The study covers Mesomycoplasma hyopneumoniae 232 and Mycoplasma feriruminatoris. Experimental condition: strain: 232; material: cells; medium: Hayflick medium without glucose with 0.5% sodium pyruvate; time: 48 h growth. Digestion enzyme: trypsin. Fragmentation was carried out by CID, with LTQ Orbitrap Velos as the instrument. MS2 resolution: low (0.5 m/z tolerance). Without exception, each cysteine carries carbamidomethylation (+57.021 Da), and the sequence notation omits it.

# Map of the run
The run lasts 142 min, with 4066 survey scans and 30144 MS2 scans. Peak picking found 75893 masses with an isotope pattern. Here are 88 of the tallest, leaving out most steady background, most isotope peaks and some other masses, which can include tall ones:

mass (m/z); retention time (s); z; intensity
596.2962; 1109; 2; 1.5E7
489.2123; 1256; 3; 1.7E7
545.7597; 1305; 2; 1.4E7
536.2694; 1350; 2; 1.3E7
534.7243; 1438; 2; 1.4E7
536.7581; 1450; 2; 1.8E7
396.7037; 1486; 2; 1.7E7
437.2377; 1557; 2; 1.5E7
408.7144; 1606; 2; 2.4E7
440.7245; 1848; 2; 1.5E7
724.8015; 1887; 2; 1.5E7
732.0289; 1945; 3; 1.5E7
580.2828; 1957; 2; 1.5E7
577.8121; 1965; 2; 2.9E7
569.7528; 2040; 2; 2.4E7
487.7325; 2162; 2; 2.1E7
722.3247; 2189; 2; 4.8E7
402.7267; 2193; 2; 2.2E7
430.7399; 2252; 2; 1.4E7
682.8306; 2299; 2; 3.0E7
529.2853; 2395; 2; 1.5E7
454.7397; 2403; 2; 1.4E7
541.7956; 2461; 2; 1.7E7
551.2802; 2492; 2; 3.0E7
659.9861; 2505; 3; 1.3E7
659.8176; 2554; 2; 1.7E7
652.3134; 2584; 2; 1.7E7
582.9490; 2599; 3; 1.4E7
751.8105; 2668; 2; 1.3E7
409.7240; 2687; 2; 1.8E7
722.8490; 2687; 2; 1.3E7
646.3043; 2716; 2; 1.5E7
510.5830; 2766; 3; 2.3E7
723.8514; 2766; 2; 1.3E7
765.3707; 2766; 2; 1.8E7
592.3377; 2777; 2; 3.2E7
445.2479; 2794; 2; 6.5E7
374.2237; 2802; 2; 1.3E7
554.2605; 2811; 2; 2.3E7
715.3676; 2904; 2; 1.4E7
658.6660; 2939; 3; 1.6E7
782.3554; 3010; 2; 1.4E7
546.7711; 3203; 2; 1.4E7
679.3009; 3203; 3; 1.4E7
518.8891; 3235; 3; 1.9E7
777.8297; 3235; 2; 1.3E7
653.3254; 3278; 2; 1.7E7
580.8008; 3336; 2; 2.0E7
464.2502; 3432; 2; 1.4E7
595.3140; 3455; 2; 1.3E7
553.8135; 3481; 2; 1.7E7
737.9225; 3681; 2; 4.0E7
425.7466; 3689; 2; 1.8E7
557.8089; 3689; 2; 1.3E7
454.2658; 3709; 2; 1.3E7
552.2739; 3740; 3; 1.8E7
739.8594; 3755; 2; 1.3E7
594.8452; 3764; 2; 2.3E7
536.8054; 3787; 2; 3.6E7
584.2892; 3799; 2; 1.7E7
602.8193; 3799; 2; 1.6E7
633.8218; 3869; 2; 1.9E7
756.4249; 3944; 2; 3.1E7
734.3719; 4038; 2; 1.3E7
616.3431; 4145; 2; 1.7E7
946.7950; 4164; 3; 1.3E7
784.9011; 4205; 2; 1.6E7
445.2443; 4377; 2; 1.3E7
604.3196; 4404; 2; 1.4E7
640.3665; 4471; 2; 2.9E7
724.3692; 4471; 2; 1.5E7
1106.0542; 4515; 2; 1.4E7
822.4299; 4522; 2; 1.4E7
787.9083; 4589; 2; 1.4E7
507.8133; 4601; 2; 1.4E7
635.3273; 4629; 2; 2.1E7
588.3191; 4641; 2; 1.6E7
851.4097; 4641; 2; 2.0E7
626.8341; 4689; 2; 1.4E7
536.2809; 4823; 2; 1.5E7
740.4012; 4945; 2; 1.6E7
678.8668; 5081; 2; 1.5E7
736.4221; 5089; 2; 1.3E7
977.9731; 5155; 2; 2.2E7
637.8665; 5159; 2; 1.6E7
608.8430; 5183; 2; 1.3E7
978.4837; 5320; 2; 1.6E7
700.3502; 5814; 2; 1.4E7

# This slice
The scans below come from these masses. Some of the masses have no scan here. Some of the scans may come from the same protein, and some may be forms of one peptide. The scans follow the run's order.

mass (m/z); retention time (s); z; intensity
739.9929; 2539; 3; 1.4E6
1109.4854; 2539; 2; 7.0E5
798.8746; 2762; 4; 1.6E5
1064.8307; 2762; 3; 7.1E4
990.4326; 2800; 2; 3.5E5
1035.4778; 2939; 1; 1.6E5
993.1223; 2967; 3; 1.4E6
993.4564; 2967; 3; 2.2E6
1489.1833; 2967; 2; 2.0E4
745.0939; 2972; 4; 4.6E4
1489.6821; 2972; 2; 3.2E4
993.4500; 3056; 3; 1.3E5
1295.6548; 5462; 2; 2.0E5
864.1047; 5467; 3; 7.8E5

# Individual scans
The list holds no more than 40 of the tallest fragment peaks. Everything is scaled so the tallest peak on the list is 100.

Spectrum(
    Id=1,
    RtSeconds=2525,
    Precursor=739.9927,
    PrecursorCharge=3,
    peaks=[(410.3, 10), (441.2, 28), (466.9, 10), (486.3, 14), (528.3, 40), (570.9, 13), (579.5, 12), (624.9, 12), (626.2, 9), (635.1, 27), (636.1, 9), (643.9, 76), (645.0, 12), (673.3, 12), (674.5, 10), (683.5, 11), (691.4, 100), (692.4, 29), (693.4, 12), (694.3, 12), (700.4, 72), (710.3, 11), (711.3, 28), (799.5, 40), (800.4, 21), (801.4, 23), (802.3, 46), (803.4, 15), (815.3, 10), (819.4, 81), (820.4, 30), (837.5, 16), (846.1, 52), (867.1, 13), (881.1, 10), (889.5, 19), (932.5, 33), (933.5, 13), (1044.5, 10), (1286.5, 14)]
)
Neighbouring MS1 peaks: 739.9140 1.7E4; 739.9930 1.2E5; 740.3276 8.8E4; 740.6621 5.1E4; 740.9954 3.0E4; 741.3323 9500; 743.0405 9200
ID: LENENQSDNNQIQYSPSTH (99%)
From: PB1 domain-containing protein (mhp683, Q5ZZM4, Mesomycoplasma hyopneumoniae)
Fragment annotation: y7(2+) (410.3); y4 (441.2); y8(2+) (466.9); b4 (486.3); y5 (528.3); b10-H2O(2+) (570.9); b11(2+) (643.9); y6-H2O (673.3); y6 (691.4); y6 13C (692.4); b12(2+) (700.4); b6-H2O (710.3); b6-NH3 (711.3); y7-NH3 (802.3); y7-NH3 13C (803.4); b7 (815.3); y7 (819.4); y7 13C (820.4); b14(2+) (846.1); y15(2+) (867.1); b15(2+) (889.5); y8 (932.5); y8 13C (933.5); b9 (1044.5); b11 (1286.5)

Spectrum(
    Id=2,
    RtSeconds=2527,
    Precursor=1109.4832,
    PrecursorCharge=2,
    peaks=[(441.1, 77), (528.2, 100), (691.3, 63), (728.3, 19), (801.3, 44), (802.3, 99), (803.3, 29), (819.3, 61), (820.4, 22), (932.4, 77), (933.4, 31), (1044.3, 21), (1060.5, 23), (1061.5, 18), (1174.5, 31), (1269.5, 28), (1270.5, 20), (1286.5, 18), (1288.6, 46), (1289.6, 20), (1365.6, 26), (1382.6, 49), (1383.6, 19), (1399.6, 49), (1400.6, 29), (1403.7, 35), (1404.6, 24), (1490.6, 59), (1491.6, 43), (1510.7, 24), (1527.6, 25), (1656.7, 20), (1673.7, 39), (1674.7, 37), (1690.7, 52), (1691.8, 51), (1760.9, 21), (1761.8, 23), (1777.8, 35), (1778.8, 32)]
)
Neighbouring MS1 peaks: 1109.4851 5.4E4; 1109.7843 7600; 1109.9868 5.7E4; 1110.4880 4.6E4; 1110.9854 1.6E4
The same neutral mass as scan 1, in a different charge state and at about the same time. Recurring here: that scan's b9, b11, y4, y5, y6, y7 and y8.
ID: LENENQSDNNQIQYSPSTH (99%)
From: PB1 domain-containing protein (mhp683, Q5ZZM4, Mesomycoplasma hyopneumoniae)
Fragment annotation: y4 (441.1); y5 (528.2); y6 (691.3); b6 (728.3); y7-H2O or y14-H2O(2+) (801.3); y7-NH3 (802.3); y7-NH3 13C (803.3); y7 (819.3); y7 13C (820.4); y8 (932.4); y8 13C (933.4); b9 (1044.3); y9 (1060.5); y9 13C (1061.5); y10 (1174.5); b11-NH3 (1269.5); b11-NH3 13C (1270.5); b11 (1286.5); y11 (1288.6); y11 13C (1289.6); b12-NH3 (1382.6); b12-NH3 13C (1383.6); b12 (1399.6); b12 13C (1400.6); y12 (1403.7); y12 13C (1404.6); y13 (1490.6); y13 13C (1491.6); b13-NH3 (1510.7); b13 (1527.6); b14-NH3 (1673.7); b14-NH3 13C (1674.7); b14 (1690.7); b14 13C (1691.8); b15 (1777.8); b15 13C (1778.8)

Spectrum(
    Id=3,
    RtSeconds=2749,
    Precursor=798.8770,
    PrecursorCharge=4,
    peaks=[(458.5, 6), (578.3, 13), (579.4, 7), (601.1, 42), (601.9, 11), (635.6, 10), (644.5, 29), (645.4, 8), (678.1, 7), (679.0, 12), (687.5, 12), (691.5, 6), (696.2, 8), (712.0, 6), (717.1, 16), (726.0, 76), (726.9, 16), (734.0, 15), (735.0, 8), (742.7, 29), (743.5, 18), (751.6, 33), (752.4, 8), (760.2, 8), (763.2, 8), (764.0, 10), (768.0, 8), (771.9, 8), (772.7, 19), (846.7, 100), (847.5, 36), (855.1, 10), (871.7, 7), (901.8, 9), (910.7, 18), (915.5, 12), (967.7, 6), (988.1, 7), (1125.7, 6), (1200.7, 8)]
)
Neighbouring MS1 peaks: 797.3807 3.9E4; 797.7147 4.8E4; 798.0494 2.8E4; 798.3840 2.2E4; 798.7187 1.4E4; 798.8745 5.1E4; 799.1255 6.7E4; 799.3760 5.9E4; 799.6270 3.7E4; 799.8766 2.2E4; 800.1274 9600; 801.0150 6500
ID: SKLENENQSDNNQIQYSPSTHSLTTNSR (90%)
From: PB1 domain-containing protein (mhp683, Q5ZZM4, Mesomycoplasma hyopneumoniae)
Fragment annotation: y5 (578.3); y11(2+) (601.1); y12(2+) (644.5); b12(2+) (687.5); y6 (691.5); y13(2+) (726.0); b13(2+) (751.6); y15(2+) (846.7); y16(2+) (910.7); y8 (915.5); y17(2+) (967.7); b17-H2O(2+) (988.1); y20(2+) (1125.7); y11 (1200.7)

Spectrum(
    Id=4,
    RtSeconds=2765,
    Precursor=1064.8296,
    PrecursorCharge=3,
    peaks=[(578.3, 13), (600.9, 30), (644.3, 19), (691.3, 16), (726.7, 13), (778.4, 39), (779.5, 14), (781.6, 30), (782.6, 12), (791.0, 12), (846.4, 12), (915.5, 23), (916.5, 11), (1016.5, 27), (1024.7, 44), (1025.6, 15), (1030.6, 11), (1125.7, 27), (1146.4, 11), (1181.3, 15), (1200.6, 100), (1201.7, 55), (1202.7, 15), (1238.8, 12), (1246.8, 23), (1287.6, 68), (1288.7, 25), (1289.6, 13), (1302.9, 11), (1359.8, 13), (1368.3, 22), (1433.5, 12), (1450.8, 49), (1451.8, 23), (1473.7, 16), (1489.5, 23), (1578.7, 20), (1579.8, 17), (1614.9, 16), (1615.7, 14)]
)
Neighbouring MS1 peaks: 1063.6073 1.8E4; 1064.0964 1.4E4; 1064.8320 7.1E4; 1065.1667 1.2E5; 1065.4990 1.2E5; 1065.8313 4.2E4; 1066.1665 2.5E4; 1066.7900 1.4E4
Same neutral mass as scan 3, in a different charge state and at about the same time. Shared peaks include scan 3's y5, y6, y8, y11, y11(2+), y12(2+), y15(2+) and y20(2+).
ID: SKLENENQSDNNQIQYSPSTHSLTTNSR (99%)
From: PB1 domain-containing protein (mhp683, Q5ZZM4, Mesomycoplasma hyopneumoniae)
Fragment annotation: y5 (578.3); y11(2+) (600.9); y12(2+) (644.3); y6 (691.3); y7 (778.4); y7 13C (779.5); y15(2+) (846.4); y8 (915.5); y8 13C (916.5); y9 (1016.5); y18(2+) (1024.7); b9 (1030.6); y20(2+) (1125.7); y11 (1200.6); y11 13C (1201.7); y22(2+) (1246.8); y12 (1287.6); y12 13C (1288.7); y24(2+) (1368.3); y13 (1450.8); y13 13C (1451.8); y26(2+) (1489.5); y14 (1578.7); y14 13C (1579.8); b14 (1614.9); b14 13C (1615.7)

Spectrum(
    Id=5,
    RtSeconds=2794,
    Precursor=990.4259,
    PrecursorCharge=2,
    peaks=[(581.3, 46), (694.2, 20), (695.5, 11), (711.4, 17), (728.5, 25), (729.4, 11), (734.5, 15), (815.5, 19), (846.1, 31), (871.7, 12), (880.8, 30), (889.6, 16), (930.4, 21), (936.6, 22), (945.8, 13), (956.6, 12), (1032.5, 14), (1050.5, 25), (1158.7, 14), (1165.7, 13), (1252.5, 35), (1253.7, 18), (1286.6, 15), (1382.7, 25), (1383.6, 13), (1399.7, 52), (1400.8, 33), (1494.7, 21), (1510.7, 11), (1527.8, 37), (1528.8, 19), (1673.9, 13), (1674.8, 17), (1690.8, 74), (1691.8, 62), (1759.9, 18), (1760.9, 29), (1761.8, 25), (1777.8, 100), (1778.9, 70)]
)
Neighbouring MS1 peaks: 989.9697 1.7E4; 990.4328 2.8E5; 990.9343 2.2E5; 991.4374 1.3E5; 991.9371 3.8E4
Relative to scan 2, the neutral mass is about 238.11 Da lighter. The peaks in common include scan 2's b6, b11, b12, b13, b14 and b15. Moved by the same mass: scan 2's y7 to 581.3 (y5 here), y10 to 936.6 (y8 here), y11 to 1050.5 (y9 here), y12 to 1165.7 (y10 here), y13 to 1252.5 (y11 here).
ID: LENENQSDNNQIQYSPS (90%)
From: PB1 domain-containing protein (mhp683, Q5ZZM4, Mesomycoplasma hyopneumoniae)
Fragment annotation: y5 (581.3); b6-NH3 (711.4); b6 (728.5); b6 13C (729.4); b7 (815.5); b8 (930.4); y8 (936.6); y9-H2O (1032.5); y9 (1050.5); y10 (1165.7); y11 (1252.5); y11 13C (1253.7); b11 (1286.6); b12-NH3 (1382.7); b12-NH3 13C (1383.6); b12 (1399.7); b12 13C (1400.8); y13 (1494.7); b13-NH3 (1510.7); b13 (1527.8); b13 13C (1528.8); b14 (1690.8); b14 13C (1691.8); b15 (1777.8); b15 13C (1778.9)

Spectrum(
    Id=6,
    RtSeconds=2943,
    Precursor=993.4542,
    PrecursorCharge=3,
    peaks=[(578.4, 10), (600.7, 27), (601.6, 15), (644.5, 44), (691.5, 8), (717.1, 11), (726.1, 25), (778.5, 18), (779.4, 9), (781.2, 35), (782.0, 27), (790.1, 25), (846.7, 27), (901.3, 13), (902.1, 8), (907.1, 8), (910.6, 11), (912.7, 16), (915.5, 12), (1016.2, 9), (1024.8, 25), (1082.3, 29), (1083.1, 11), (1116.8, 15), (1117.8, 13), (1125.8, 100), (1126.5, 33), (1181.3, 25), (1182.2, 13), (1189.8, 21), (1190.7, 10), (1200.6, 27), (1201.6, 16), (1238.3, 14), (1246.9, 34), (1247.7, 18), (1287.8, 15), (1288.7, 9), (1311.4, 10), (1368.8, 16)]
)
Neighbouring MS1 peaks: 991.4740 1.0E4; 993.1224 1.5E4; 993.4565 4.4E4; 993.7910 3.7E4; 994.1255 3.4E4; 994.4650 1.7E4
ID: LENEN(+0.98)QSDNNQIQYSPSTHSLTTNSR (30%); LEN(+0.98)ENQSDNNQIQYSPSTHSLTTNSR (20%); LENENQSDNN(+0.98)QIQYSPSTHSLTTNSR (20%); LENENQSDN(+0.98)NQIQYSPSTHSLTTNSR (10%); something unlisted (20%)
These differ only in where the modification sits.
From: PB1 domain-containing protein (mhp683, Q5ZZM4, Mesomycoplasma hyopneumoniae), if the peptide is right
Fragment annotation, taking the likeliest candidate: y5 (578.4); y12(2+) or b11(2+) (644.5); y6 (691.5); y13-H2O(2+) (717.1); y13(2+) (726.1); y7 (778.5); y7 13C (779.4); y14-H2O(2+) (781.2); y14(2+) (790.1); y15(2+) or b14(2+) (846.7); y16(2+) (910.6); y8 (915.5); y18(2+) (1024.8); y19(2+) (1082.3); y20(2+) (1125.8); y21(2+) (1189.8); y11 (1200.6); y11 13C (1201.6); y22-H2O(2+) (1238.3); y22(2+) (1246.9); y12 (1287.8); y12 13C (1288.7); y24(2+) (1368.8)

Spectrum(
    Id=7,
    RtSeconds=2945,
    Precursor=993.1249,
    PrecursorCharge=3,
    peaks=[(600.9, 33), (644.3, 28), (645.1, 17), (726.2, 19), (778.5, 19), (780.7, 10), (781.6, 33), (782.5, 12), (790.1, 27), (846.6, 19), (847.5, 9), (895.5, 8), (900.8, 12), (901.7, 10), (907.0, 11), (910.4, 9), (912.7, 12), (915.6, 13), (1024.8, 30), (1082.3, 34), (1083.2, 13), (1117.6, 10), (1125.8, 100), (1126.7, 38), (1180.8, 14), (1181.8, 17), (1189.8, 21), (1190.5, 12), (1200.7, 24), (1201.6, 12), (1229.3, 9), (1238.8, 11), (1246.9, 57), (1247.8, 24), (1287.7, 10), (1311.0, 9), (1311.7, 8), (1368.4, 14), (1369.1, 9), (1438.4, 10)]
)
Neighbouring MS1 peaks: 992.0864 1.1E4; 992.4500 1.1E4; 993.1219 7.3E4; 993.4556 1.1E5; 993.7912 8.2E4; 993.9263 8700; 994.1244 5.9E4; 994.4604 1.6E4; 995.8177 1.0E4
Relative to scan 4, this peptide measures about 215.11 Da lighter. Recurring here: that scan's y8, y11, y11(2+), y12, y18(2+), y20(2+), y22(2+) and y24(2+).
ID: LENENQSDNNQIQYSPSTHSLTTNSR (99%)
From: PB1 domain-containing protein (mhp683, Q5ZZM4, Mesomycoplasma hyopneumoniae)
Fragment annotation: y11(2+) (600.9); y13(2+) (726.2); y7 (778.5); y14(2+) (790.1); y16(2+) (910.4); y8 (915.6); y18(2+) (1024.8); y19(2+) (1082.3); y20(2+) (1125.8); y21-H2O(2+) (1180.8); y21(2+) (1189.8); y11 (1200.7); y11 13C (1201.6); y22(2+) (1246.9); y12 (1287.7); y23(2+) (1311.0); y24(2+) (1368.4)

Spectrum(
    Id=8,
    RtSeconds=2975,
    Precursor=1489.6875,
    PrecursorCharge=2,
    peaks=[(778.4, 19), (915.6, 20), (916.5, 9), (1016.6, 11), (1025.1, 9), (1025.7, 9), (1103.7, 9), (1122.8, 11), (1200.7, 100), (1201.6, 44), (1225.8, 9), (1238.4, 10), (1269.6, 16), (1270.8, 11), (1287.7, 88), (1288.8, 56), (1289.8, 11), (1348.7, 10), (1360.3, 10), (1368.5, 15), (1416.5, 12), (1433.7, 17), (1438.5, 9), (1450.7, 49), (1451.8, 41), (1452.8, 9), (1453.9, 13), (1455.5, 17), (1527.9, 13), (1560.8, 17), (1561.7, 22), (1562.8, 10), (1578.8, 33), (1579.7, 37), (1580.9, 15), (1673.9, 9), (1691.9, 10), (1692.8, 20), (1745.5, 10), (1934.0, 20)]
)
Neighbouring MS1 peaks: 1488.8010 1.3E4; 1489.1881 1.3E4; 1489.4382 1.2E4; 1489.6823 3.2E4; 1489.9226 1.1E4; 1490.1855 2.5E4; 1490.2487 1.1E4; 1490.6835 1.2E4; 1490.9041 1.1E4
ID: LENENQSDNNQIQYSPSTHSLTTNSR as its M+1 isotope (80%); something unlisted (20%)
From: PB1 domain-containing protein (mhp683, Q5ZZM4, Mesomycoplasma hyopneumoniae), if the peptide is right
Fragment annotation: y7 (778.4); y8 (915.6); y8 13C (916.5); y9 (1016.6); y10 (1103.7); y11 (1200.7); y11 13C (1201.6); b11-NH3 (1269.6); b11-NH3 13C (1270.8); y12 (1287.7); y12 13C (1288.8); y24(2+) (1368.5); y13-NH3 (1433.7); y13 (1450.7); y13 13C (1451.8); y14-H2O (1560.8); y14-NH3 (1561.7); y14-NH3 13C (1562.8); y14 (1578.8); y14 13C (1579.7); y15-H2O (1673.9); y15 (1691.9); y17 (1934.0)

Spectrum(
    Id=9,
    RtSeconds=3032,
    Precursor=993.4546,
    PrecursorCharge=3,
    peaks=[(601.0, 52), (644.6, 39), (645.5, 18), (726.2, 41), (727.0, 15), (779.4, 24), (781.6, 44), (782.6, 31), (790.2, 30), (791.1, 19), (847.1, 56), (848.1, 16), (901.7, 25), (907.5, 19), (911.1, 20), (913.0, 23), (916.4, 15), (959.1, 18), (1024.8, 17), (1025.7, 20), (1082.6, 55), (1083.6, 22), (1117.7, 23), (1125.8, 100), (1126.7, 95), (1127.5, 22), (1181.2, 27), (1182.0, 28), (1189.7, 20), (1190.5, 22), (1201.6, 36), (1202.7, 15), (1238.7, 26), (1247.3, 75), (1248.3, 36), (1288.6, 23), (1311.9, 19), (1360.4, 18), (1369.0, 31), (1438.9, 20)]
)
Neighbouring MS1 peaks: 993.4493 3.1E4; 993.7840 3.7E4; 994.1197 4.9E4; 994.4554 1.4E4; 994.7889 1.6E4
Compared with scan 7, the neutral mass is about 0.99 Da heavier. The peaks in common include that scan's y13(2+), y14(2+), y18(2+), y19(2+), y20(2+) and y22(2+).
ID: LENENQSDNNQIQYSPSTHSLTTN(+0.98)SR (95%)
From: PB1 domain-containing protein (mhp683, Q5ZZM4, Mesomycoplasma hyopneumoniae)
Fragment annotation: y13(2+) (726.2); y7 (779.4); y14(2+) (790.2); y15(2+) (847.1); y16(2+) (911.1); y24(3+) (913.0); y8 (916.4); y17-H2O(2+) (959.1); y18(2+) (1024.8); y19(2+) (1082.6); y20(2+) (1125.8); y21-H2O(2+) (1181.2); y21(2+) (1190.5); y11 (1201.6); y11 13C (1202.7); y22(2+) (1247.3); y12 (1288.6); y23(2+) (1311.9); y24(2+) (1369.0)

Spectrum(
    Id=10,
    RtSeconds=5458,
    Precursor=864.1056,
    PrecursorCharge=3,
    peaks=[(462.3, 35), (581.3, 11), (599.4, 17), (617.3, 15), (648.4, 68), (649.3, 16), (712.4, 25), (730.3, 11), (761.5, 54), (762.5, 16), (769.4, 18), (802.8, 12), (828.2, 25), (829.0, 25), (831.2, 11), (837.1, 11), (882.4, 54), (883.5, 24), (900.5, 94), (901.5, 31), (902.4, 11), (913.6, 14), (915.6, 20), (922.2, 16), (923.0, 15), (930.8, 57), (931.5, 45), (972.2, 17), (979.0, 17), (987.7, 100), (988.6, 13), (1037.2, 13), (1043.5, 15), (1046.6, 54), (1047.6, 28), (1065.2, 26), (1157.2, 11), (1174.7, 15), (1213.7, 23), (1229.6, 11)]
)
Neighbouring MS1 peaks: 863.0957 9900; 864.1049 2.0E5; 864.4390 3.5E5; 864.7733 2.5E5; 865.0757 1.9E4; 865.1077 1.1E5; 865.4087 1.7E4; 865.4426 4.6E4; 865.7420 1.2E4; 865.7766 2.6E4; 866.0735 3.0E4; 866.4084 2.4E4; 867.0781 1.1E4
ID: TEGETVLGISNNNSQGEVLWTTIK (90%)
From: PB1 domain-containing protein (mhp683, Q5ZZM4, Mesomycoplasma hyopneumoniae)
Fragment annotation: y4 (462.3); b12-H2O(2+) (599.4); b6 (617.3); y5 (648.4); y5 13C (649.3); b7-H2O (712.4); b7 (730.3); y6 (761.5); y6 13C (762.5); b8-H2O (769.4); y14(2+) (802.8); y15-H2O(2+) (837.1); b9-H2O (882.4); b9-H2O 13C (883.5); b9 (900.5); b9 13C (901.5); b18(2+) (915.6); y17(2+) (930.8); b19(2+) (972.2); y18(2+) (987.7); y19(2+) (1037.2); y9 (1046.6); y9 13C (1047.6); b20(2+) (1065.2); b22-H2O(2+) (1157.2); y10 (1174.7); b23-H2O(2+) (1213.7)

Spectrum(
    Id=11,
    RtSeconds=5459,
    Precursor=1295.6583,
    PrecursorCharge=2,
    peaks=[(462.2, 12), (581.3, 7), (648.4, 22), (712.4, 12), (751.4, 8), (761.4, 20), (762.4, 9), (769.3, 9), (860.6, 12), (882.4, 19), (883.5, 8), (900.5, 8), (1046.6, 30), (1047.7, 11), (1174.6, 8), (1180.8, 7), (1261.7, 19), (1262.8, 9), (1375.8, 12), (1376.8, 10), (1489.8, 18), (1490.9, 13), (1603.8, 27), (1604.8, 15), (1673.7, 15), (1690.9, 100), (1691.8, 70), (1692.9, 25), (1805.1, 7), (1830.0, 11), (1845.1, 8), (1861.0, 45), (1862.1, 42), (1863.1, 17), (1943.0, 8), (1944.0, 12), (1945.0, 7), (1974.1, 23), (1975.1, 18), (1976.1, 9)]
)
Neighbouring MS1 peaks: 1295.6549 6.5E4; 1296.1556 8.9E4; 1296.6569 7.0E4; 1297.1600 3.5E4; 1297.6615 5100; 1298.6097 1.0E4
The same neutral mass as scan 10, at another charge and at about the same time. Shared peaks include scan 10's b9, y4, y5, y6, y9 and y10.
ID: TEGETVLGISNNNSQGEVLWTTIK (99%)
From: PB1 domain-containing protein (mhp683, Q5ZZM4, Mesomycoplasma hyopneumoniae)
Fragment annotation: y4 (462.2); y5 (648.4); b7-H2O (712.4); y6 (761.4); y6 13C (762.4); b8-H2O (769.3); y7 (860.6); b9-H2O (882.4); b9-H2O 13C (883.5); b9 (900.5); y9 (1046.6); y9 13C (1047.7); y10 (1174.6); y22(2+) (1180.8); y11 (1261.7); y11 13C (1262.8); y12 (1375.8); y12 13C (1376.8); y13 (1489.8); y13 13C (1490.9); y14 (1603.8); y14 13C (1604.8); y15 (1690.9); y15 13C (1691.8); b18 (1830.0); y17 (1861.0); y17 13C (1862.1); b19 (1943.0); y18 (1974.1); y18 13C (1975.1)

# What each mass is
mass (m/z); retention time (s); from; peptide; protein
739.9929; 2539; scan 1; LENENQSDNNQIQYSPSTH; mhp683
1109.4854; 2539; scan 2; LENENQSDNNQIQYSPSTH; mhp683
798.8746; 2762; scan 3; SKLENENQSDNNQIQYSPSTHSLTTNSR; mhp683
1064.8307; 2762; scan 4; SKLENENQSDNNQIQYSPSTHSLTTNSR; mhp683
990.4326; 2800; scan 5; LENENQSDNNQIQYSPS; mhp683
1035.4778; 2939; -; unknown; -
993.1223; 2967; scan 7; LENENQSDNNQIQYSPSTHSLTTNSR; mhp683
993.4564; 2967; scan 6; LENEN(+0.98)QSDNNQIQYSPSTHSLTTNSR (only a guess); mhp683, if the peptide is right
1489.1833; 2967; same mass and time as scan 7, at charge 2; LENENQSDNNQIQYSPSTHSLTTNSR; mhp683
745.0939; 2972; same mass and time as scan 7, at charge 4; LENENQSDNNQIQYSPSTHSLTTNSR; mhp683
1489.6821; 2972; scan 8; LENENQSDNNQIQYSPSTHSLTTNSR as its M+1 isotope (uncertain); mhp683, if the peptide is right
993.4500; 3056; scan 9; LENENQSDNNQIQYSPSTHSLTTN(+0.98)SR; mhp683
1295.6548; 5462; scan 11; TEGETVLGISNNNSQGEVLWTTIK; mhp683
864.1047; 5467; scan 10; TEGETVLGISNNNSQGEVLWTTIK; mhp683

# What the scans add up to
- Scans 1, 2, 3, 4, 5, 7, 9, 10 and 11: 5 peptides of PB1 domain-containing protein (mhp683, Q5ZZM4, Mesomycoplasma hyopneumoniae). These scans cover residues 997-1048 of its 1194 residues. Scans 6 and 8 may belong here too.